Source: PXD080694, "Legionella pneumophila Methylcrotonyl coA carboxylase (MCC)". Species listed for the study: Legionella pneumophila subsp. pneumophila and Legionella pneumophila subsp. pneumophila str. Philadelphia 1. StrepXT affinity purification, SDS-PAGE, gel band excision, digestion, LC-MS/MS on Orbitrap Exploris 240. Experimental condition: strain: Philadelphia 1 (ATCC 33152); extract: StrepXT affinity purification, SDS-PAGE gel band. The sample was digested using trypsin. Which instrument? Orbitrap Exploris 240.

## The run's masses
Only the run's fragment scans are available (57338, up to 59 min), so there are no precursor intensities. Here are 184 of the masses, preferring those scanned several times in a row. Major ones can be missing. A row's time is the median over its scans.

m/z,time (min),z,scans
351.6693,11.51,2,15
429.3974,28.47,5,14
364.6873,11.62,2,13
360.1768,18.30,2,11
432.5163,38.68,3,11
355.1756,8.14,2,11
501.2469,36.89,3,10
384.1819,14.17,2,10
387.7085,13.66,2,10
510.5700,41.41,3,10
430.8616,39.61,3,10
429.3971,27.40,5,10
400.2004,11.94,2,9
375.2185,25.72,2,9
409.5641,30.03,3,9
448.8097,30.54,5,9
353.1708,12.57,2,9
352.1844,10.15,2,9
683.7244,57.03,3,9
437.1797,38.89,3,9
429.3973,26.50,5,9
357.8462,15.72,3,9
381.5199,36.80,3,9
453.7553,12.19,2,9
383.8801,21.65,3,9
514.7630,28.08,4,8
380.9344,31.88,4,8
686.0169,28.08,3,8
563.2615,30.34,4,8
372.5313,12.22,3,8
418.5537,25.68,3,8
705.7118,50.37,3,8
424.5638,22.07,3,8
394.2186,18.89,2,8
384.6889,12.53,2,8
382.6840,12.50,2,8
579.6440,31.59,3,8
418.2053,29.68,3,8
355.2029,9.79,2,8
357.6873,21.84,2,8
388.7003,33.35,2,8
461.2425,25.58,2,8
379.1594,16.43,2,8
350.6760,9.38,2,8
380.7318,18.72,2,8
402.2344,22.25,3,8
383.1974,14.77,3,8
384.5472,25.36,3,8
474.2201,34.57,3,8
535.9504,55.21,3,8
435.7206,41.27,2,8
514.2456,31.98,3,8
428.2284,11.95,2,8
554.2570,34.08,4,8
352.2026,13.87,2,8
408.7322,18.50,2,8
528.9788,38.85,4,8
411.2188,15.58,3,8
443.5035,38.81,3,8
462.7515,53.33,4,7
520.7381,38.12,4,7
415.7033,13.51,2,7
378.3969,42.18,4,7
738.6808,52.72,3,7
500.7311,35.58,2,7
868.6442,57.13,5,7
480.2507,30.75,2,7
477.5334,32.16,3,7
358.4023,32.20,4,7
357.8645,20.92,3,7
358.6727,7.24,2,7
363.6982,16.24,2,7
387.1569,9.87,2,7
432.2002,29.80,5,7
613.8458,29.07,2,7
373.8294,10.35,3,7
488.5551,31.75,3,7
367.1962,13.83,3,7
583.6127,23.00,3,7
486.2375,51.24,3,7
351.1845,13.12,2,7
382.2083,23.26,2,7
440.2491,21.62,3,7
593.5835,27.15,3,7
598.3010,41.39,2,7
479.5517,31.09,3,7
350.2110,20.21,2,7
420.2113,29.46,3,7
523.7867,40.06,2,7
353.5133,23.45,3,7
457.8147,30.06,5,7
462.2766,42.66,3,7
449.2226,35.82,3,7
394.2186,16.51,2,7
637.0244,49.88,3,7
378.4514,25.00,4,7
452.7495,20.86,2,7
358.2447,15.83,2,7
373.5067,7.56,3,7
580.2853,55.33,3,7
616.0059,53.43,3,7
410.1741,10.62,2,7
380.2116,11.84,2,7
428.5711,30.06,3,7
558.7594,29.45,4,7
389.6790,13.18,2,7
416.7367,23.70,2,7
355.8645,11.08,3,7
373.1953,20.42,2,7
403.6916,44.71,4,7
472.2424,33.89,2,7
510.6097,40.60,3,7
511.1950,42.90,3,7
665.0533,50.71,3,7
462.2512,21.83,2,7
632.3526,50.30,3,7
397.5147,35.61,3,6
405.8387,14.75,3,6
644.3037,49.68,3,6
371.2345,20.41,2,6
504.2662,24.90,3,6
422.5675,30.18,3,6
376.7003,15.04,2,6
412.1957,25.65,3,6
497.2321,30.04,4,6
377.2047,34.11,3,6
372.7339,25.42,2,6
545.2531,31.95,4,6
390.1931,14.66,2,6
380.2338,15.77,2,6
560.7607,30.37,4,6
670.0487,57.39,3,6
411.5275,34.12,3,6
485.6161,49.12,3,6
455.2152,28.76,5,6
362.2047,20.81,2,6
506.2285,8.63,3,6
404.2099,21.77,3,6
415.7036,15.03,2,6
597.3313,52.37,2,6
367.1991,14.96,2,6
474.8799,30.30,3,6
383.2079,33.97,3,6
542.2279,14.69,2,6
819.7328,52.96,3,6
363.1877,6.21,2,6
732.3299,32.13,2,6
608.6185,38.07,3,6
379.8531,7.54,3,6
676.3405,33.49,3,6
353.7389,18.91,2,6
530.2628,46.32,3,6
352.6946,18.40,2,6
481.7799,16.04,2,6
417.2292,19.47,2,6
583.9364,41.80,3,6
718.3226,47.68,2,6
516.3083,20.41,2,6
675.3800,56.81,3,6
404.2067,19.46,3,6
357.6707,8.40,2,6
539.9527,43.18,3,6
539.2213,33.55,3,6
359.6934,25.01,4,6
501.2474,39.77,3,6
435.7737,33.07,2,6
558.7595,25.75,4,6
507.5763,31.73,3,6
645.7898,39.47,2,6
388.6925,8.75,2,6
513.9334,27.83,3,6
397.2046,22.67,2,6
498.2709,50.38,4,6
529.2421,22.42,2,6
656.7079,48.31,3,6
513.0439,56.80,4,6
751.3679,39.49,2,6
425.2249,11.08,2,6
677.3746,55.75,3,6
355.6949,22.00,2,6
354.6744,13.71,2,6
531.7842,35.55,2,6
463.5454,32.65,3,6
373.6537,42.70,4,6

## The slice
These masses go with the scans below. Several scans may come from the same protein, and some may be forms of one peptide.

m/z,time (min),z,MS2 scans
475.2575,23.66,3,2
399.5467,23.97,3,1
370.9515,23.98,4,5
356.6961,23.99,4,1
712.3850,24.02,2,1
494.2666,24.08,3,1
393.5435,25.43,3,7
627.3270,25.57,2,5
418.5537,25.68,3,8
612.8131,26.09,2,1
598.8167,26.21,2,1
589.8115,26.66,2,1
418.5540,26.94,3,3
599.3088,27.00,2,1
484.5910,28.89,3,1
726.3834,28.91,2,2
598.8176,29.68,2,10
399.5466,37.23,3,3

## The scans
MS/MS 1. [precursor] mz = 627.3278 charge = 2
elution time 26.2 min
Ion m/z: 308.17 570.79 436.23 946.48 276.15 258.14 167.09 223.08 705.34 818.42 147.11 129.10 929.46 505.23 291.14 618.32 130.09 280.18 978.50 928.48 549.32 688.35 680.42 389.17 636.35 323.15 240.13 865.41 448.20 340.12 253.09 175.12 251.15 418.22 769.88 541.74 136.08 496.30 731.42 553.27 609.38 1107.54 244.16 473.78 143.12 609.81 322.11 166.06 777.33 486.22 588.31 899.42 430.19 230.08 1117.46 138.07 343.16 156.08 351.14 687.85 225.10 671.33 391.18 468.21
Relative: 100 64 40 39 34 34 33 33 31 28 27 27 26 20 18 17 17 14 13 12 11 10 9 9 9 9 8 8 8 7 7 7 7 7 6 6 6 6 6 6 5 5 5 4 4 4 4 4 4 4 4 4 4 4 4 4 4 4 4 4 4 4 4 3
Interpretation: IH[+57.0215]QISLGGDEK
Posterior probability: 0.90
Protein: Propionyl CoA carboxylase beta subunit (lpg1827, Q5ZUH1)
Marked peaks: 129.10 = y1-H2O, 130.09 = y1-NH3, 147.11 = y1, 230.08 = internal GGD, 258.14 = y2-H2O, 276.15 = y2, 280.18 = a2, 308.17 = b2, 343.16 = internal LGGD, 391.18 = y3, 418.22 = b3-H2O, 430.19 = y4-H2O, 436.23 = b3, 448.20 = y4, 505.23 = y5, 549.32 = b4, 570.79 = y10++, 636.35 = b5, 705.34 = y7, 731.42 = b6-H2O, 818.42 = y8, 928.48 = y9-H2O, 929.46 = y9-NH3, 946.48 = y9, 978.50 = b9, 1107.54 = b10

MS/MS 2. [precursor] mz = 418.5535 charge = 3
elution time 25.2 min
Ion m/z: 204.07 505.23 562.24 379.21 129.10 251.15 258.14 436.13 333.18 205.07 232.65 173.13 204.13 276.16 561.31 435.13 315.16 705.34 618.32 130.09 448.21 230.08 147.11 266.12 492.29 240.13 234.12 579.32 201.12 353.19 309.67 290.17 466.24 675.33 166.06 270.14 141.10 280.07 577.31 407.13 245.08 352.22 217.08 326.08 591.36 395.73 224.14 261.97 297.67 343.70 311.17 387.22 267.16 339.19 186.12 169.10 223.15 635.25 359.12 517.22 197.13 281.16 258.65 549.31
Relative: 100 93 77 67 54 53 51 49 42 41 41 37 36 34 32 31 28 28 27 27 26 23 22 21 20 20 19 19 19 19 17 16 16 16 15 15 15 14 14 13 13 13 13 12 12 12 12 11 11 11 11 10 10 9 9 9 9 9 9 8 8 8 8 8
Interpretation: IHQISLGGDE[+57.0215]K
Posterior probability: 0.45
Alternatives: IHQISLGGD[+57.0215]EK (prob. 0.25)
Protein: Propionyl CoA carboxylase beta subunit (lpg1827, Q5ZUH1), if the peptide is right
Marked peaks for the first candidate: 129.10 = y1-H2O, 130.09 = y1-NH3, 147.11 = y1, 223.15 = a2, 230.08 = internal GGD, 240.13 = internal SLG-H2O, 251.15 = b2, 258.14 = internal SLG, 281.16 = b5-H2O++, 290.17 = b5++, 315.16 = y2-H2O, 333.18 = y2, 359.12 = internal GDE[+57.0215], 379.21 = b3, 466.24 = internal HQIS, 492.29 = b4, 505.23 = y4, 561.31 = b5-H2O, 562.24 = y5, 579.32 = b5, 675.33 = y6

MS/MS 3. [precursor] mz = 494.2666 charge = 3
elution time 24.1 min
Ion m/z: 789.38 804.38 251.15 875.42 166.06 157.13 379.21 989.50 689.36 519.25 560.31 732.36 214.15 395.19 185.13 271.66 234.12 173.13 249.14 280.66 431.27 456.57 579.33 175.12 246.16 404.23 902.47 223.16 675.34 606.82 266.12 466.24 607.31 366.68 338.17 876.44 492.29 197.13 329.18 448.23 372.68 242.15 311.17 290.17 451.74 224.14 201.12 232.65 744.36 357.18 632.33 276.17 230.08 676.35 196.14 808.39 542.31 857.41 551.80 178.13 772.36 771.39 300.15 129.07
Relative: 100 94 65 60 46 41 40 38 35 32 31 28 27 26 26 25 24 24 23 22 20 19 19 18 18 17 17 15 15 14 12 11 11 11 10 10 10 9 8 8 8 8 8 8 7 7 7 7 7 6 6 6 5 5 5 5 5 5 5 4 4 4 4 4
Interpretation: IHQISLGGDEK[+57.0215]AR
Posterior probability: 0.90
Protein: Propionyl CoA carboxylase beta subunit (lpg1827, Q5ZUH1)
Marked peaks: 173.13 = internal IS-CO, 175.12 = y1, 201.12 = internal IS, 214.15 = internal QI-CO, 223.16 = a2, 230.08 = internal GGD, 242.15 = internal QI, 246.16 = y2, 251.15 = b2, 266.12 = internal HQ, 271.66 = y4-H2O++, 280.66 = y4++, 290.17 = b5++, 311.17 = internal QIS-H2O, 329.18 = internal QIS, 338.17 = y5++, 366.68 = y6++, 379.21 = b3, 395.19 = y7++, 431.27 = y3, 451.74 = y8++, 456.57 = y12+++, 466.24 = internal HQIS, 492.29 = b4, 542.31 = y4-H2O, 551.80 = y10++, 560.31 = y4, 579.33 = b5, 606.82 = y11-H2O++, 607.31 = y11-NH3++, 675.34 = y5, 732.36 = y6, 772.36 = y7-NH3, 789.38 = y7, 902.47 = y8, 989.50 = y9

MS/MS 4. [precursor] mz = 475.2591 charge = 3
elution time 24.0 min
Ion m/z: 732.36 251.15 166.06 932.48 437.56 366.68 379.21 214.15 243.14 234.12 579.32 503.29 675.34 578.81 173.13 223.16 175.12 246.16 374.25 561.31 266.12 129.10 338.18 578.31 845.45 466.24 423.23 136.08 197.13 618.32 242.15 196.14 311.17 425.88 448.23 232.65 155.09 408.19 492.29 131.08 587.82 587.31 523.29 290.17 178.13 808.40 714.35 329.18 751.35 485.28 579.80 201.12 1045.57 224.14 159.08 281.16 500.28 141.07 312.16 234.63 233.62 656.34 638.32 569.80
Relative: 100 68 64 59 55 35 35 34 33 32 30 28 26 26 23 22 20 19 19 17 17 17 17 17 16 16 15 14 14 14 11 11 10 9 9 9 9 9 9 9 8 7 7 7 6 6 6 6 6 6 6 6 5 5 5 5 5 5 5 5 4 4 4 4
Compared with scan 3, this peptide measures about 57.02 Da lighter. Recurring here: that scan's b2, b3, b4, b5, b5++, y1 and y2. Shifted by that mass, divided by the ion's charge: scan 3's y3 to 374.25, y4 to 503.29, y5 to 618.32, y6 to 675.34, y6++ to 338.18.
Interpretation: IHQISLGGDEKAR
Posterior probability: 0.99
Protein: Propionyl CoA carboxylase beta subunit (lpg1827, Q5ZUH1)
Marked peaks: 173.13 = internal IS-CO, 175.12 = y1, 201.12 = internal IS, 214.15 = internal QI-CO, 223.16 = a2, 242.15 = internal QI, 243.14 = y4-H2O++, 246.16 = y2, 251.15 = b2, 266.12 = internal HQ, 281.16 = b5-H2O++, 290.17 = b5++, 311.17 = internal QIS-H2O, 329.18 = internal QIS, 338.18 = y6++, 366.68 = y7++, 374.25 = y3, 379.21 = b3, 423.23 = y8++, 437.56 = y12+++, 466.24 = internal HQIS, 485.28 = y4-H2O, 492.29 = b4, 503.29 = y4, 523.29 = y10++, 561.31 = b5-H2O, 578.31 = y11-H2O++, 578.81 = y11-NH3++, 579.32 = b5, 587.31 = y11++, 587.82 = y11++ 13C, 618.32 = y5, 675.34 = y6, 714.35 = y7-H2O, 732.36 = y7, 845.45 = y8, 932.48 = y9, 1045.57 = y10

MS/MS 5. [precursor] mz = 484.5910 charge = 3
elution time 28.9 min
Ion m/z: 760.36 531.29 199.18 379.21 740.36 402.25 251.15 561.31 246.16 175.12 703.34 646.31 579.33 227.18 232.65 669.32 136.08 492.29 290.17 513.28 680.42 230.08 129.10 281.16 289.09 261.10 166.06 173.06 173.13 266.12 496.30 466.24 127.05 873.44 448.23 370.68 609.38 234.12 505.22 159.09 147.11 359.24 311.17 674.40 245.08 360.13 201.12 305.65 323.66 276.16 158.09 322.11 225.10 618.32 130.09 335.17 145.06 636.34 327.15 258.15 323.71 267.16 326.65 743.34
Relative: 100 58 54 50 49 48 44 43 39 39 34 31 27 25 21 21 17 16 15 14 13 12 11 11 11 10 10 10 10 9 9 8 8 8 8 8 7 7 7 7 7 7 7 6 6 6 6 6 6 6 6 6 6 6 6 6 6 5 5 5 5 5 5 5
Relative to scan 4, this peptide measures about 28.00 Da heavier. Shared peaks include that scan's b2, b3, b4, b5, b5++, y1 and y2. Moved by the same mass: that scan's y3 to 402.25, y4 to 531.29, y5 to 646.31, y6 to 703.34, y7 to 760.36.
Interpretation: IHQISLGGDEK[+27.9949]AR
Posterior probability: 0.90
Protein: Propionyl CoA carboxylase beta subunit (lpg1827, Q5ZUH1)
Marked peaks: 145.06 = internal GD-CO, 158.09 = y1-NH3, 173.06 = internal GD, 173.13 = internal IS-CO, 175.12 = y1, 201.12 = internal IS, 230.08 = internal GGD, 245.08 = internal DE, 246.16 = y2, 251.15 = b2, 258.15 = internal SLG, 281.16 = b5-H2O++, 290.17 = b5++, 323.66 = y5++, 379.21 = b3, 402.25 = y3, 466.24 = internal HQIS, 492.29 = b4, 513.28 = y4-H2O, 531.29 = y4, 561.31 = b5-H2O, 579.33 = b5, 646.31 = y5, 674.40 = b6-H2O, 703.34 = y6, 760.36 = y7, 873.44 = y8

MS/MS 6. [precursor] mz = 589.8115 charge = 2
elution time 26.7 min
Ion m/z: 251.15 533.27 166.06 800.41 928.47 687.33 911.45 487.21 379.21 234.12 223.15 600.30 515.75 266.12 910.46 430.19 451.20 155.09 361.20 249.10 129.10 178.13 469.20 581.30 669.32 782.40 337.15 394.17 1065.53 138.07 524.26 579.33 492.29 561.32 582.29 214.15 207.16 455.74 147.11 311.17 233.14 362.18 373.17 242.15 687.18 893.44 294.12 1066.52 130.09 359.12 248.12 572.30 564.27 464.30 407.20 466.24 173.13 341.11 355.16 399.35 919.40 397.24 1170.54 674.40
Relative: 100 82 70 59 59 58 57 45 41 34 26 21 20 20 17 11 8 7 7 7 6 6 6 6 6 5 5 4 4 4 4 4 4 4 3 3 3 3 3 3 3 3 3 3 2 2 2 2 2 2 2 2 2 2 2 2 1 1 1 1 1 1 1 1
Against scan 1, the neutral mass is about 75.03 Da lighter. Recurring here: scan 1's y1. Moved by the same mass, divided by the ion's charge: that scan's y4 to 373.17 (y3 here), y5 to 430.19 (y4 here), y10++ to 533.27.
Interpretation: IHQISLGGD[-18.0106]EK
Posterior probability: 0.65
Alternatives: IHQISLGGDE[-18.0106]K (prob. 0.25)
Protein: Propionyl CoA carboxylase beta subunit (lpg1827, Q5ZUH1)
Marked peaks for the first candidate: 129.10 = y1-H2O, 130.09 = y1-NH3, 147.11 = y1, 214.15 = internal QI-CO, 223.15 = a2, 233.14 = b2-H2O, 242.15 = internal QI, 251.15 = b2, 266.12 = internal HQ, 341.11 = internal GGD[-18.0106]E, 355.16 = y3-H2O, 361.20 = b3-H2O, 362.18 = b3-NH3, 373.17 = y3, 379.21 = b3, 430.19 = y4, 455.74 = y9-H2O++, 464.30 = a4, 466.24 = internal HQIS, 469.20 = y5-H2O, 487.21 = y5, 492.29 = b4, 524.26 = y10-H2O++, 533.27 = y10++, 561.32 = b5-H2O, 579.33 = b5, 581.30 = precursor-NH3++, 582.29 = y6-H2O, 600.30 = y6, 669.32 = y7-H2O, 674.40 = b6-H2O, 687.33 = y7, 782.40 = y8-H2O, 800.41 = y8, 910.46 = y9-H2O, 911.45 = y9-NH3, 928.47 = y9, 1065.53 = y10

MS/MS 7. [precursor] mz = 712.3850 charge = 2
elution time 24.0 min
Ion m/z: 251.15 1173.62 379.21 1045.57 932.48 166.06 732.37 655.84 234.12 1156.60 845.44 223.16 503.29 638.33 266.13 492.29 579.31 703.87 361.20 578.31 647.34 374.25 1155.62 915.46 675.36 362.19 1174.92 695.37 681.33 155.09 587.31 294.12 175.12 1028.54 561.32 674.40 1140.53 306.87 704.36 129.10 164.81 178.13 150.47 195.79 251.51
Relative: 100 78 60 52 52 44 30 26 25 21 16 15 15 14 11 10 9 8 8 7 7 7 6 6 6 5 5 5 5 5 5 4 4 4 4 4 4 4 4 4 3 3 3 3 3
The same neutral mass as scan 4, at another charge and at about the same time. The peaks in common include that scan's y1, y3, y4, y7, y8, y9, y10 and y11++.
Interpretation: IHQISLGGDEKAR
Posterior probability: 0.99
Protein: Propionyl CoA carboxylase beta subunit (lpg1827, Q5ZUH1)
Marked peaks: 175.12 = y1, 223.16 = a2, 251.15 = b2, 266.13 = internal HQ, 361.20 = b3-H2O, 362.19 = b3-NH3, 374.25 = y3, 379.21 = b3, 492.29 = b4, 503.29 = y4, 561.32 = b5-H2O, 578.31 = y11-H2O++, 579.31 = b5, 587.31 = y11++, 647.34 = y12-NH3++, 655.84 = y12++, 674.40 = b6-H2O, 703.87 = precursor-NH3++, 732.37 = y7, 845.44 = y8, 915.46 = y9-NH3, 932.48 = y9, 1028.54 = y10-NH3, 1045.57 = y10, 1155.62 = y11-H2O, 1156.60 = y11-NH3, 1173.62 = y11

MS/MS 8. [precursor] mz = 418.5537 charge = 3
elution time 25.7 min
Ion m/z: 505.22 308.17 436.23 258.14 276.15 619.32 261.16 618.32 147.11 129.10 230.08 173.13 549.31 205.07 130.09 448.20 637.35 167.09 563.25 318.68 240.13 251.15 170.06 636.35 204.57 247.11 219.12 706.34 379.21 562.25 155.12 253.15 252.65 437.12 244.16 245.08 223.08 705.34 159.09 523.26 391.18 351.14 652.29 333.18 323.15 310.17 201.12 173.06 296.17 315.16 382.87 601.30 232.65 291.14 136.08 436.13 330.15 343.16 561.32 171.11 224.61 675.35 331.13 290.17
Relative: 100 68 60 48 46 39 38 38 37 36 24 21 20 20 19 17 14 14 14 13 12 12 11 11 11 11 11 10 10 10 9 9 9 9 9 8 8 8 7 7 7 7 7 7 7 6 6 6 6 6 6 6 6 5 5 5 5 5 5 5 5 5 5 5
Same neutral mass as scan 1, in a different charge state and at about the same time. A modification may sit on another residue here, which would move the fragments between the two sites. The peaks in common include scan 1's b4, b5, y1, y2, y3, y4, y5 and y7.
Interpretation: [+57.0215]-IHQISLGGDEK
Posterior probability: 0.65
Alternatives: IH[+57.0215]QISLGGDEK (prob. 0.25)
Protein: Propionyl CoA carboxylase beta subunit (lpg1827, Q5ZUH1)
Marked peaks for the first candidate: 129.10 = y1-H2O, 130.09 = y1-NH3, 147.11 = y1, 171.11 = b1, 173.06 = internal GD, 173.13 = internal IS-CO, 201.12 = internal IS, 224.61 = y4++, 230.08 = internal GGD, 245.08 = internal DE, 258.14 = y2-H2O, 276.15 = y2, 308.17 = b2, 315.16 = internal SLGG, 318.68 = b5++, 343.16 = internal LGGD, 379.21 = internal HQI, 391.18 = y3, 436.23 = b3, 448.20 = y4, 505.22 = y5, 549.31 = b4, 619.32 = b5-NH3, 636.35 = b5, 705.34 = y7

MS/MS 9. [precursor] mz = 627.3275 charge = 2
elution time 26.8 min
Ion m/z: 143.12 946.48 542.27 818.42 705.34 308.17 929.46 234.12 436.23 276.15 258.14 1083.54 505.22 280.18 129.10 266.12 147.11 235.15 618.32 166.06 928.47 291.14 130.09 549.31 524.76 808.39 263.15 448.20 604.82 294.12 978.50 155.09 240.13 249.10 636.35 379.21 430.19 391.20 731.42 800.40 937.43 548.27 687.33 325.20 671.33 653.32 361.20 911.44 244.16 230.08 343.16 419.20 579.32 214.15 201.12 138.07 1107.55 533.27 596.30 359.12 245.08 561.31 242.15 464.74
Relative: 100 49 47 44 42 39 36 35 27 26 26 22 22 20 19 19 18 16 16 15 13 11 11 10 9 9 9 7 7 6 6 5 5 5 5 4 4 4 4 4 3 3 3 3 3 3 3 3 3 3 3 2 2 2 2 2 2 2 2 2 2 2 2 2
The same precursor as scan 1. A modification may sit on another residue here, which would move the fragments between the two sites. The peaks in common include that scan's b10, y1, y2, y4, y5, y7, y8 and y9.
Interpretation: [+57.0215]-IHQISLGGDEK
Posterior probability: 0.85
Protein: Propionyl CoA carboxylase beta subunit (lpg1827, Q5ZUH1)
Marked peaks: 129.10 = y1-H2O, 130.09 = y1-NH3, 143.12 = a1, 147.11 = y1, 201.12 = internal IS, 214.15 = internal QI-CO, 230.08 = internal GGD, 242.15 = internal QI, 245.08 = internal DE, 258.14 = y2-H2O, 266.12 = internal HQ, 276.15 = y2, 280.18 = a2, 308.17 = b2, 343.16 = internal LGGD, 359.12 = internal GGDE, 379.21 = internal HQI, 419.20 = b3-NH3, 430.19 = y4-H2O, 436.23 = b3, 448.20 = y4, 464.74 = y9-H2O++, 505.22 = y5, 533.27 = y10-H2O++, 542.27 = y10++, 549.31 = b4, 636.35 = b5, 687.33 = y7-H2O, 705.34 = y7, 731.42 = b6-H2O, 818.42 = y8, 928.47 = y9-H2O, 929.46 = y9-NH3, 946.48 = y9, 978.50 = b9, 1083.54 = y10, 1107.55 = b10

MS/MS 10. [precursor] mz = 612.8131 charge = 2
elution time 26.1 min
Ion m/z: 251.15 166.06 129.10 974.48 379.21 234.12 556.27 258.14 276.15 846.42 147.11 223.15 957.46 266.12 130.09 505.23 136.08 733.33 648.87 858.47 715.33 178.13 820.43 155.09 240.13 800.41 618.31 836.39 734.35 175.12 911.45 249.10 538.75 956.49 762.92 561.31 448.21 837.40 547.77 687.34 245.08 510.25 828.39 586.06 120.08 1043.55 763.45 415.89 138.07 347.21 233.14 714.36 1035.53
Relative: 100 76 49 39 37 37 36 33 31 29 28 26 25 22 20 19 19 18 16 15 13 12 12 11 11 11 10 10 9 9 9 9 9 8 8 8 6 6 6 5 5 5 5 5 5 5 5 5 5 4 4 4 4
Against scan 9, the neutral mass is about 29.03 Da lighter. The peaks in common include scan 9's y1, y2, y4 and y5.
Interpretation: IHQIS[+27.9949]LGGDEK
Posterior probability: 0.90
Protein: Propionyl CoA carboxylase beta subunit (lpg1827, Q5ZUH1)
Marked peaks: 129.10 = y1-H2O, 130.09 = y1-NH3, 147.11 = y1, 223.15 = a2, 233.14 = b2-H2O, 245.08 = internal DE, 251.15 = b2, 258.14 = y2-H2O, 266.12 = internal HQ, 276.15 = y2, 379.21 = b3, 448.21 = y4, 505.23 = y5, 556.27 = y10++, 618.31 = y6, 715.33 = y7-H2O, 733.33 = y7, 846.42 = y8, 957.46 = y9-NH3, 974.48 = y9

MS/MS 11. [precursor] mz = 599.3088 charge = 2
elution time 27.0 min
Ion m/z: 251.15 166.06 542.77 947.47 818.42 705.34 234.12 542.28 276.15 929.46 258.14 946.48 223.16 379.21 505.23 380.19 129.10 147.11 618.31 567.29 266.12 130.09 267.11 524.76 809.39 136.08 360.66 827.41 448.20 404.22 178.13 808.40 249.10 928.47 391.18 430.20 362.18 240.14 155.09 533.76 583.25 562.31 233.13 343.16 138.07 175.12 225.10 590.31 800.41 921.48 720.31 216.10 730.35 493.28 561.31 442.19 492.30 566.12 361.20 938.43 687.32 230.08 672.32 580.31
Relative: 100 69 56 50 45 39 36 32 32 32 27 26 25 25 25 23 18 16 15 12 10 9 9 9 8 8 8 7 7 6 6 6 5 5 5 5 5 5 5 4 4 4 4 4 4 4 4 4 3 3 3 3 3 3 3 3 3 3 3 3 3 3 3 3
Against scan 9, the neutral mass is about 56.04 Da lighter. Recurring here: that scan's y1, y2, y4, y5, y7 and y8. Moved by the same mass: scan 9's b3 to 380.19, b4 to 493.28, b5 to 580.31.
Interpretation: IHQ[+0.9840]ISLGGDEK
Posterior probability: 0.55
Alternatives: IHQISLGGDEK isolated at M+1 (prob. 0.40)
Protein: Propionyl CoA carboxylase beta subunit (lpg1827, Q5ZUH1)
Marked peaks for the first candidate: 129.10 = y1-H2O, 130.09 = y1-NH3, 147.11 = y1, 223.16 = a2, 230.08 = internal GGD, 251.15 = b2, 258.14 = y2-H2O, 267.11 = internal HQ[+0.9840], 276.15 = y2, 343.16 = internal LGGD, 362.18 = b3-H2O, 380.19 = b3, 391.18 = y3, 404.22 = b8++, 430.20 = y4-H2O, 448.20 = y4, 493.28 = b4, 505.23 = y5, 533.76 = y10-H2O++, 542.77 = y10++, 562.31 = b5-H2O, 580.31 = b5, 590.31 = precursor-H2O++, 618.31 = y6, 687.32 = y7-H2O, 705.34 = y7, 800.41 = y8-H2O, 818.42 = y8, 929.46 = y9-H2O, 947.47 = y9

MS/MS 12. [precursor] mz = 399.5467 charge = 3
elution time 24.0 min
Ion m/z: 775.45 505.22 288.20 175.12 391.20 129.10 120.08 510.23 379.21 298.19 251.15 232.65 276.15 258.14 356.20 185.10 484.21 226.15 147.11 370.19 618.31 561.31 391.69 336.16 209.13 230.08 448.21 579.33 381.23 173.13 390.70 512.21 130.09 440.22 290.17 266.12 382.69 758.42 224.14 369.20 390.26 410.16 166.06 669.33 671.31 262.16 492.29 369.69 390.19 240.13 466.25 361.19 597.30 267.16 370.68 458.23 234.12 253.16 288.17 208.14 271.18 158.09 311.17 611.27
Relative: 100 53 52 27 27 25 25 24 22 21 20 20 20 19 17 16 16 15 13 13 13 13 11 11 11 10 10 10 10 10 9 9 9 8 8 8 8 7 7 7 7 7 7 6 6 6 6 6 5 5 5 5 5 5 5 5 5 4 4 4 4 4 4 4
Compared with scan 9, the neutral mass is about 57.02 Da lighter. Recurring here: that scan's y1, y2 and y5. Shifted by that mass: scan 9's b2 to 251.15, b3 to 379.21, b4 to 492.29, b5 to 579.33.
Interpretation: IHQISLGGDEK
Posterior probability: 0.99
Protein: Propionyl CoA carboxylase beta subunit (lpg1827, Q5ZUH1)
Marked peaks: 129.10 = y1-H2O, 130.09 = y1-NH3, 147.11 = y1, 230.08 = internal GGD, 251.15 = b2, 258.14 = y2-H2O, 276.15 = y2, 290.17 = b5++, 379.21 = b3, 492.29 = b4, 505.22 = y5, 561.31 = b5-H2O, 579.33 = b5, 618.31 = y6

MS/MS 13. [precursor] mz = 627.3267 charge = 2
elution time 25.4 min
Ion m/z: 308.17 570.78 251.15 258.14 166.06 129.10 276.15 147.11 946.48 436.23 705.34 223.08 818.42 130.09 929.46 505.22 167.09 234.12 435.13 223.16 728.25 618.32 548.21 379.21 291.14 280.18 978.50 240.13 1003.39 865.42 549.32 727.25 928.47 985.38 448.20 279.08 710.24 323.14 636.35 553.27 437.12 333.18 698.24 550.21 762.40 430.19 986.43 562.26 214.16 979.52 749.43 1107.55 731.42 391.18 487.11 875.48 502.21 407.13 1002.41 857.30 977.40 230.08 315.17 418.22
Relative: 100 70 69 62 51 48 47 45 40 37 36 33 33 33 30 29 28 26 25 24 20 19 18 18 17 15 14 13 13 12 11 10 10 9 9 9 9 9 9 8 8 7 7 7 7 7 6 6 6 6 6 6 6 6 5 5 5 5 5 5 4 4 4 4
The same precursor as scan 9. A modification may sit on another residue here, which would move the fragments between the two sites. Shared peaks include scan 9's b10, y1, y2, y4, y5, y7, y8 and y9.
Interpretation: IH[+57.0215]QISLGGDEK
Posterior probability: 0.75
Protein: Propionyl CoA carboxylase beta subunit (lpg1827, Q5ZUH1), if the peptide is right
Marked peaks: 129.10 = y1-H2O, 130.09 = y1-NH3, 147.11 = y1, 230.08 = internal GGD, 258.14 = y2-H2O, 276.15 = y2, 280.18 = a2, 308.17 = b2, 315.17 = internal SLGG, 323.14 = internal H[+57.0215]Q, 391.18 = y3, 418.22 = b3-H2O, 430.19 = y4-H2O, 436.23 = b3, 448.20 = y4, 505.22 = y5, 549.32 = b4, 570.78 = y10++, 636.35 = b5, 705.34 = y7, 731.42 = b6-H2O, 749.43 = b6, 818.42 = y8, 928.47 = y9-H2O, 929.46 = y9-NH3, 946.48 = y9, 978.50 = b9, 1107.55 = b10

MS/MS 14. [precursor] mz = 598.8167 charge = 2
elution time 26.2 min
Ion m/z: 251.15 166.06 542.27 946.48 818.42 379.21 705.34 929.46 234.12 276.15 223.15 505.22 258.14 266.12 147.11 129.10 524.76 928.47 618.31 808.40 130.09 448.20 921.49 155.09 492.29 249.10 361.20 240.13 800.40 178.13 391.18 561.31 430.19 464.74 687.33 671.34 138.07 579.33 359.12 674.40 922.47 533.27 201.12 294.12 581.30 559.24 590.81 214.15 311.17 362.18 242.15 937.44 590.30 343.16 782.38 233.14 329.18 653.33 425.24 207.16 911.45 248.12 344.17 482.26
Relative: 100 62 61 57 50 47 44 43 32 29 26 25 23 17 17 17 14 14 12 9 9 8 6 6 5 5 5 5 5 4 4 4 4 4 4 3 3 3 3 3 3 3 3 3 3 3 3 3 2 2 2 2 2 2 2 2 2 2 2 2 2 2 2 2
Same neutral mass as scan 12, in a different charge state, but 2 min later. The peaks in common include scan 12's b2, b3, b4, y1, y2, y5 and y6.
Interpretation: IHQISLGGDEK
Posterior probability: 0.99
Protein: Propionyl CoA carboxylase beta subunit (lpg1827, Q5ZUH1)
Marked peaks: 129.10 = y1-H2O, 130.09 = y1-NH3, 147.11 = y1, 201.12 = internal IS, 214.15 = internal QI-CO, 223.15 = a2, 233.14 = b2-H2O, 242.15 = internal QI, 251.15 = b2, 258.14 = y2-H2O, 266.12 = internal HQ, 276.15 = y2, 311.17 = internal QIS-H2O, 329.18 = internal QIS, 343.16 = internal LGGD, 359.12 = internal GGDE, 361.20 = b3-H2O, 362.18 = b3-NH3, 379.21 = b3, 391.18 = y3, 430.19 = y4-H2O, 448.20 = y4, 464.74 = y9-H2O++, 492.29 = b4, 505.22 = y5, 533.27 = y10-H2O++, 542.27 = y10++, 561.31 = b5-H2O, 590.30 = precursor-NH3++, 590.81 = precursor-NH3++ 13C, 618.31 = y6, 674.40 = b6-H2O, 687.33 = y7-H2O, 705.34 = y7, 818.42 = y8, 928.47 = y9-H2O, 929.46 = y9-NH3, 946.48 = y9

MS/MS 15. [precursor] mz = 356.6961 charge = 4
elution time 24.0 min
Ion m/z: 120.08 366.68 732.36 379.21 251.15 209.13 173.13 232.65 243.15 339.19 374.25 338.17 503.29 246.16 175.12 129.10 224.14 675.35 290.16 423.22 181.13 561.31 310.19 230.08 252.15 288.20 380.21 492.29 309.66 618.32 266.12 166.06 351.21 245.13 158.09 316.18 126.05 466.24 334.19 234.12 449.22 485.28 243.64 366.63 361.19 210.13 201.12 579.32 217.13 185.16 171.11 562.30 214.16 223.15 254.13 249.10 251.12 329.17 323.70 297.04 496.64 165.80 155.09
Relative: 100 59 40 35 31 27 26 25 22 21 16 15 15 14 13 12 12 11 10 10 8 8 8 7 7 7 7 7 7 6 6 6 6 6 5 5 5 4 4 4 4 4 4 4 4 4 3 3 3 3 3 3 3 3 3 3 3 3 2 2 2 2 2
The same neutral mass as scan 7, at another charge and at about the same time. Recurring here: that scan's b2, b3, b4, y1, y3, y4 and y7.
Interpretation: IHQISLGGDEKAR
Posterior probability: 0.99
Protein: Propionyl CoA carboxylase beta subunit (lpg1827, Q5ZUH1)
Marked peaks: 158.09 = y1-NH3, 173.13 = internal IS-CO, 175.12 = y1, 201.12 = internal IS, 223.15 = a2, 230.08 = internal GGD, 243.15 = y4-H2O++, 246.16 = y2, 251.15 = b2, 252.15 = y4++, 266.12 = internal HQ, 290.16 = b5++, 309.66 = y5++, 329.17 = y6-H2O++, 338.17 = y6++, 351.21 = a3, 361.19 = b3-H2O, 366.68 = y7++, 374.25 = y3, 379.21 = b3, 423.22 = y8++, 485.28 = y4-H2O, 492.29 = b4, 503.29 = y4, 561.31 = b5-H2O, 618.32 = y5, 675.35 = y6, 732.36 = y7

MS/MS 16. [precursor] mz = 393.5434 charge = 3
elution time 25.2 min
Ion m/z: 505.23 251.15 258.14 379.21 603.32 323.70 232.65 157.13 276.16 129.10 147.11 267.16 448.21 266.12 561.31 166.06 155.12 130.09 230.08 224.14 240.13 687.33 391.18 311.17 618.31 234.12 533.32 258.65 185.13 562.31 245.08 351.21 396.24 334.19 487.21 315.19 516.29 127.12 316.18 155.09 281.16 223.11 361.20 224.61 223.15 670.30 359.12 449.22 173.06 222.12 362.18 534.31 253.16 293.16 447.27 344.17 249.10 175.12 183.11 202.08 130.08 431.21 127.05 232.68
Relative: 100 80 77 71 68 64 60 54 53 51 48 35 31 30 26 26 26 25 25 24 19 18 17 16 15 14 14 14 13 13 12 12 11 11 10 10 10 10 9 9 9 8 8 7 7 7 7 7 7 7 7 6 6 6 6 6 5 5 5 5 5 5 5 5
Against scan 12, the neutral mass is about 18.01 Da lighter. The peaks in common include scan 12's b2, b3, y1, y2, y5 and y6. Moved by the same mass, divided by the ion's charge: scan 12's b5 to 561.31, b5++ to 281.16.
Interpretation: IHQIS[-18.0106]LGGDEK
Posterior probability: 0.90
Protein: Propionyl CoA carboxylase beta subunit (lpg1827, Q5ZUH1)
Marked peaks: 129.10 = y1-H2O, 130.09 = y1-NH3, 147.11 = y1, 155.12 = internal IS[-18.0106]-CO, 173.06 = internal GD, 183.11 = internal IS[-18.0106], 222.12 = internal S[-18.0106]LG-H2O, 223.15 = a2, 224.61 = y4++, 230.08 = internal GGD, 240.13 = internal S[-18.0106]LG, 245.08 = internal DE, 251.15 = b2, 258.14 = y2-H2O, 266.12 = internal HQ, 276.16 = y2, 281.16 = b5++, 293.16 = internal QIS[-18.0106]-H2O, 311.17 = internal QIS[-18.0106], 344.17 = y7++, 351.21 = a3, 359.12 = internal GGDE, 361.20 = b3-H2O, 362.18 = b3-NH3, 379.21 = b3, 391.18 = y3, 487.21 = y5-H2O, 505.23 = y5, 533.32 = a5, 561.31 = b5, 618.31 = y6, 670.30 = y7-NH3, 687.33 = y7

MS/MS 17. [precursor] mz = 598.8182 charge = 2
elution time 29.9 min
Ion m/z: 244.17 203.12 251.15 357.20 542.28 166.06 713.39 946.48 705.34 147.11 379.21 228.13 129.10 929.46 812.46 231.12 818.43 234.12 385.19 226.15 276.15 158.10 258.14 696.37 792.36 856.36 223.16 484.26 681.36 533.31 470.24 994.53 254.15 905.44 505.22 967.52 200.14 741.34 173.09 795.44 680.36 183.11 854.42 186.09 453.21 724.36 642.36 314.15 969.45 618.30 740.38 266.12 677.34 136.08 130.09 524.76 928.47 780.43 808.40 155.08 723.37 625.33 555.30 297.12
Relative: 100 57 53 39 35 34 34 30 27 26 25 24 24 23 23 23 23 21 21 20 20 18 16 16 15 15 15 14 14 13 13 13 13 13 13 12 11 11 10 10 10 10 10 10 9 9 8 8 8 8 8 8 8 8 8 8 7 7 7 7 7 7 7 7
The same precursor as scan 14, but 4 min later. Shared peaks include that scan's y1, y2, y5, y6, y7, y8, y9 and y10++.
Interpretation: IHQISLGGDEK
Posterior probability: 0.99
Protein: Propionyl CoA carboxylase beta subunit (lpg1827, Q5ZUH1)
Marked peaks: 129.10 = y1-H2O, 130.09 = y1-NH3, 147.11 = y1, 223.16 = a2, 228.13 = internal LGG, 251.15 = b2, 258.14 = y2-H2O, 276.15 = y2, 379.21 = b3, 505.22 = y5, 542.28 = y10++, 618.30 = y6, 705.34 = y7, 818.43 = y8, 928.47 = y9-H2O, 929.46 = y9-NH3, 946.48 = y9

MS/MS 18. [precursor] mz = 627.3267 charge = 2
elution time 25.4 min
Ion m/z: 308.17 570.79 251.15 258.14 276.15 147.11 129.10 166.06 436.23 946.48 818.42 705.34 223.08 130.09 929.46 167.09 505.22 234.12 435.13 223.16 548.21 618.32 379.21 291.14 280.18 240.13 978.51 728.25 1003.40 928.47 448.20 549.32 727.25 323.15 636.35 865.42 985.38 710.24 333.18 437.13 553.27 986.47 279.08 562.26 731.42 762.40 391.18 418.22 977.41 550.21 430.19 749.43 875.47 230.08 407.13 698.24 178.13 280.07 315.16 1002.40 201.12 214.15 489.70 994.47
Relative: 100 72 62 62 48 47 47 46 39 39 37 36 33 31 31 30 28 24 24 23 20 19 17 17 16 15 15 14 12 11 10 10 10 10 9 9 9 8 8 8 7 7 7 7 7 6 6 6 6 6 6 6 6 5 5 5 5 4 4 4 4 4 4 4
The same precursor as scan 9. A modification may sit on another residue here, which would move the fragments between the two sites. The peaks in common include that scan's b9, y1, y2, y4, y5, y7, y8 and y9.
Interpretation: IH[+57.0215]QISLGGDEK
Posterior probability: 0.90
Protein: Propionyl CoA carboxylase beta subunit (lpg1827, Q5ZUH1)
Marked peaks: 129.10 = y1-H2O, 130.09 = y1-NH3, 147.11 = y1, 201.12 = internal IS, 230.08 = internal GGD, 258.14 = y2-H2O, 276.15 = y2, 280.18 = a2, 308.17 = b2, 315.16 = internal SLGG, 323.15 = internal H[+57.0215]Q, 391.18 = y3, 418.22 = b3-H2O, 430.19 = y4-H2O, 436.23 = b3, 448.20 = y4, 505.22 = y5, 549.32 = b4, 570.79 = y10++, 636.35 = b5, 705.34 = y7, 731.42 = b6-H2O, 749.43 = b6, 818.42 = y8, 928.47 = y9-H2O, 929.46 = y9-NH3, 946.48 = y9, 978.51 = b9

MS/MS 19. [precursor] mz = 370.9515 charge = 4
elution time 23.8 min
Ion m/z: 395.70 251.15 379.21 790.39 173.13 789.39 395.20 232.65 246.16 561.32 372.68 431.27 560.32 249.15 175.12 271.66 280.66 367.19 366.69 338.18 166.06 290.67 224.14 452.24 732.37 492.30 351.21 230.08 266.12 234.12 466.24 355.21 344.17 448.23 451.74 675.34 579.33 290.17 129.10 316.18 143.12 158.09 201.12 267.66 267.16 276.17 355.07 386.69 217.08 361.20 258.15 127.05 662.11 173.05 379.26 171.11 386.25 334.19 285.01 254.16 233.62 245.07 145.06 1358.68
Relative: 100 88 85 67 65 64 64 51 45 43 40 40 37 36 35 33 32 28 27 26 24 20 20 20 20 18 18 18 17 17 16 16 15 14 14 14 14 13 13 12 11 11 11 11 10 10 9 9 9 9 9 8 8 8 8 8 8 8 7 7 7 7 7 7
Same neutral mass as scan 3, in a different charge state and at about the same time. The peaks in common include that scan's y4++, y5, y5++, y6, y6++, y7, y7++ and y8++.
Interpretation: IHQISLGGDEK[+57.0215]AR
Posterior probability: 0.90
Protein: Propionyl CoA carboxylase beta subunit (lpg1827, Q5ZUH1)
Marked peaks: 143.12 = internal LG-CO, 145.06 = internal GD-CO, 158.09 = y1-NH3, 171.11 = internal LG, 173.05 = internal GD, 173.13 = internal IS-CO, 175.12 = y1, 201.12 = internal IS, 217.08 = internal DE-CO, 230.08 = internal GGD, 245.07 = internal DE, 246.16 = y2, 251.15 = b2, 266.12 = internal HQ, 271.66 = y4-H2O++, 280.66 = y4++, 290.17 = b5++, 338.18 = y5++, 351.21 = a3, 361.20 = b3-H2O, 366.69 = y6++, 379.21 = b3, 395.20 = y7++, 431.27 = y3, 451.74 = y8++, 452.24 = b9-H2O++, 466.24 = internal HQIS, 492.30 = b4, 560.32 = y4, 561.32 = b5-H2O, 579.33 = b5, 675.34 = y5, 732.37 = y6, 789.39 = y7

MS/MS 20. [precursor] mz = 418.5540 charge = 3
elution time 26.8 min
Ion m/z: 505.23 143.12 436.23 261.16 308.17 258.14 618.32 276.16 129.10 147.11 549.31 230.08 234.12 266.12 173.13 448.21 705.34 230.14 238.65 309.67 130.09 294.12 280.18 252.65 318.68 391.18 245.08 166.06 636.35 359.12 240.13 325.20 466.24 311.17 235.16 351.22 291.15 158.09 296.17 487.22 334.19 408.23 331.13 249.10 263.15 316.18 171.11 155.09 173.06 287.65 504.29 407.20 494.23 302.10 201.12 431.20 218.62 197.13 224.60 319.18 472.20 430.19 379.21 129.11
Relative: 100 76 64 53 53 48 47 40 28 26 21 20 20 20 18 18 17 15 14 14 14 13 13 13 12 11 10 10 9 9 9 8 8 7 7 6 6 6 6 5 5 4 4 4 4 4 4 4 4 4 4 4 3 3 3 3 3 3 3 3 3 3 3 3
Same neutral mass as scan 9, in a different charge state and at about the same time. The peaks in common include scan 9's b3, b4, b5, y1, y2, y4, y5 and y7.
Interpretation: [+57.0215]-IHQISLGGDEK
Posterior probability: 0.60
Alternatives: IH[+57.0215]QISLGGDEK (prob. 0.25)
Protein: Propionyl CoA carboxylase beta subunit (lpg1827, Q5ZUH1)
Marked peaks for the first candidate: 129.10 = y1-H2O, 130.09 = y1-NH3, 143.12 = a1, 147.11 = y1, 171.11 = b1, 173.06 = internal GD, 173.13 = internal IS-CO, 201.12 = internal IS, 218.62 = b3++, 224.60 = y4++, 230.08 = internal GGD, 245.08 = internal DE, 258.14 = y2-H2O, 266.12 = internal HQ, 276.16 = y2, 280.18 = a2, 302.10 = internal GDE, 308.17 = b2, 309.67 = b5-H2O++, 318.68 = b5++, 359.12 = internal GGDE, 379.21 = internal HQI, 391.18 = y3, 408.23 = a3, 430.19 = y4-H2O, 436.23 = b3, 448.21 = y4, 466.24 = internal HQIS, 487.22 = y5-H2O, 505.23 = y5, 549.31 = b4, 636.35 = b5, 705.34 = y7

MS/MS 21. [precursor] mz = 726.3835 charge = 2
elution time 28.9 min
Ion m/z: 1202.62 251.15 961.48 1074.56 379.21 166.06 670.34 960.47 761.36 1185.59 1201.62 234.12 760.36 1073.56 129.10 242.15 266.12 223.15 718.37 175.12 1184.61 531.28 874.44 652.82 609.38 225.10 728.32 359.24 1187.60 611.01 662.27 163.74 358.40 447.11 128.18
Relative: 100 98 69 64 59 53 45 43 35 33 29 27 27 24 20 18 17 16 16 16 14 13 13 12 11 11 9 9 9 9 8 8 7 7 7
The same neutral mass as scan 5, at another charge and at about the same time. The peaks in common include scan 5's b2, b3, y1, y4 and y7.
Interpretation: IHQISLGGDEK[+27.9949]AR
Posterior probability: 0.85
Protein: Propionyl CoA carboxylase beta subunit (lpg1827, Q5ZUH1)
Marked peaks: 175.12 = y1, 223.15 = a2, 251.15 = b2, 379.21 = b3, 531.28 = y4, 760.36 = y7, 960.47 = y9, 1073.56 = y10, 1201.62 = y11

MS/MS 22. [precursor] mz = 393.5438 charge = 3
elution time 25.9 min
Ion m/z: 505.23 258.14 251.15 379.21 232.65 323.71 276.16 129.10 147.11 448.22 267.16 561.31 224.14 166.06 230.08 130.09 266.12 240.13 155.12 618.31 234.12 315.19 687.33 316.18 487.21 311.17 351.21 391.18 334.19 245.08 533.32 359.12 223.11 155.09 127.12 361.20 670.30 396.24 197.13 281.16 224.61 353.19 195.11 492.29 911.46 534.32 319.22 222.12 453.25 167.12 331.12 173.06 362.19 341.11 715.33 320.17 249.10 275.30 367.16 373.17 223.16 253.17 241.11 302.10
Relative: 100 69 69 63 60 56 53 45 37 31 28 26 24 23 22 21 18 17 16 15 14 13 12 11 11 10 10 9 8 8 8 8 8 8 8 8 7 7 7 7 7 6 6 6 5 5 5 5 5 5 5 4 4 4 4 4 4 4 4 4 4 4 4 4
The same precursor as scan 16. Shared peaks include that scan's b5++, y1, y2, y3, y4++, y5, y6 and y7.
Interpretation: IHQIS[-18.0106]LGGDEK
Posterior probability: 0.90
Protein: Propionyl CoA carboxylase beta subunit (lpg1827, Q5ZUH1)
Marked peaks: 129.10 = y1-H2O, 130.09 = y1-NH3, 147.11 = y1, 173.06 = internal GD, 222.12 = internal S[-18.0106]LG-H2O, 223.16 = a2, 224.61 = y4++, 230.08 = internal GGD, 240.13 = internal S[-18.0106]LG, 245.08 = internal DE, 251.15 = b2, 258.14 = y2-H2O, 266.12 = internal HQ, 276.16 = y2, 281.16 = b5++, 302.10 = internal GDE, 311.17 = internal QIS[-18.0106], 351.21 = a3, 359.12 = internal GGDE, 361.20 = b3-H2O, 373.17 = y3-H2O, 379.21 = b3, 391.18 = y3, 487.21 = y5-H2O, 492.29 = b4, 505.23 = y5, 561.31 = b5, 618.31 = y6, 670.30 = y7-NH3, 687.33 = y7

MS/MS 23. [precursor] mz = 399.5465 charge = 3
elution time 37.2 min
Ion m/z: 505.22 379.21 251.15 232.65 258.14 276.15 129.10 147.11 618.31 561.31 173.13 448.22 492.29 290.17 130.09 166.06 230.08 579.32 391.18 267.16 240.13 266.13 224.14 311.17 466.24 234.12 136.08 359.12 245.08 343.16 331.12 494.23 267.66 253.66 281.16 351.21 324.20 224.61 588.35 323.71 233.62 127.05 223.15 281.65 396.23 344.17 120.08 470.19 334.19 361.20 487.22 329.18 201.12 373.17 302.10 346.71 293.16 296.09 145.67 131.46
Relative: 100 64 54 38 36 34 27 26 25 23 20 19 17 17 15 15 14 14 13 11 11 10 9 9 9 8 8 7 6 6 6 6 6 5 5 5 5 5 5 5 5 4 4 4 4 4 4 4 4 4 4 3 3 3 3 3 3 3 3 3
The same precursor as scan 12, but 13 min later. Recurring here: that scan's b3, b4, b5, b5++, y1, y2, y5 and y6.
Interpretation: IHQISLGGDEK
Posterior probability: 0.99
Protein: Propionyl CoA carboxylase beta subunit (lpg1827, Q5ZUH1)
Marked peaks: 129.10 = y1-H2O, 130.09 = y1-NH3, 147.11 = y1, 173.13 = internal IS-CO, 201.12 = internal IS, 223.15 = a2, 224.61 = y4++, 230.08 = internal GGD, 245.08 = internal DE, 251.15 = b2, 258.14 = y2-H2O, 266.13 = internal HQ, 276.15 = y2, 281.16 = b5-H2O++, 281.65 = b5-NH3++, 290.17 = b5++, 302.10 = internal GDE, 311.17 = internal QIS-H2O, 329.18 = internal QIS, 343.16 = internal LGGD, 344.17 = y7-H2O++, 346.71 = b6++, 351.21 = a3, 359.12 = internal GGDE, 361.20 = b3-H2O, 379.21 = b3, 391.18 = y3, 466.24 = internal HQIS, 487.22 = y5-H2O, 492.29 = b4, 505.22 = y5, 561.31 = b5-H2O, 579.32 = b5, 618.31 = y6

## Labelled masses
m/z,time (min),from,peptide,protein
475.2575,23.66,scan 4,IHQISLGGDEKAR,Propionyl CoA carboxylase beta subunit (Q5ZUH1)
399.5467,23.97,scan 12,IHQISLGGDEK,Propionyl CoA carboxylase beta subunit (Q5ZUH1)
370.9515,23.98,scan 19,IHQISLGGDEK[+57.0215]AR,Propionyl CoA carboxylase beta subunit (Q5ZUH1)
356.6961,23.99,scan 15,IHQISLGGDEKAR,Propionyl CoA carboxylase beta subunit (Q5ZUH1)
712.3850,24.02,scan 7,IHQISLGGDEKAR,Propionyl CoA carboxylase beta subunit (Q5ZUH1)
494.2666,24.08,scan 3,IHQISLGGDEK[+57.0215]AR,Propionyl CoA carboxylase beta subunit (Q5ZUH1)
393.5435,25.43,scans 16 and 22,IHQIS[-18.0106]LGGDEK,Propionyl CoA carboxylase beta subunit (Q5ZUH1)
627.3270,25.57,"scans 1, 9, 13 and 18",IH[+57.0215]QISLGGDEK,Propionyl CoA carboxylase beta subunit (Q5ZUH1)
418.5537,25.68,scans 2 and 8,[+57.0215]-IHQISLGGDEK (site uncertain),Propionyl CoA carboxylase beta subunit (Q5ZUH1)
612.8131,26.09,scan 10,IHQIS[+27.9949]LGGDEK,Propionyl CoA carboxylase beta subunit (Q5ZUH1)
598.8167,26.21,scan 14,IHQISLGGDEK,Propionyl CoA carboxylase beta subunit (Q5ZUH1)
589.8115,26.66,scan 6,IHQISLGGD[-18.0106]EK (site uncertain),Propionyl CoA carboxylase beta subunit (Q5ZUH1)
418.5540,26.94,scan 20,[+57.0215]-IHQISLGGDEK (site uncertain),Propionyl CoA carboxylase beta subunit (Q5ZUH1)
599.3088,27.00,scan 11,IHQ[+0.9840]ISLGGDEK (uncertain),Propionyl CoA carboxylase beta subunit (Q5ZUH1)
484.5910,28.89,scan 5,IHQISLGGDEK[+27.9949]AR,Propionyl CoA carboxylase beta subunit (Q5ZUH1)
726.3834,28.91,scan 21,IHQISLGGDEK[+27.9949]AR,Propionyl CoA carboxylase beta subunit (Q5ZUH1)
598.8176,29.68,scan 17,IHQISLGGDEK,Propionyl CoA carboxylase beta subunit (Q5ZUH1)
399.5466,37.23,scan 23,IHQISLGGDEK,Propionyl CoA carboxylase beta subunit (Q5ZUH1)

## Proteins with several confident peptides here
- Scans 1, 3, 4, 5, 6, 7, 8, 9, 10, 11, 12, 14, 15, 16, 17, 18, 19, 20, 21, 22 and 23: 2 peptides of Propionyl CoA carboxylase beta subunit (lpg1827, Q5ZUH1). These scans cover residues 33-45 of its 535 residues. Scans 2 and 13 may belong here too.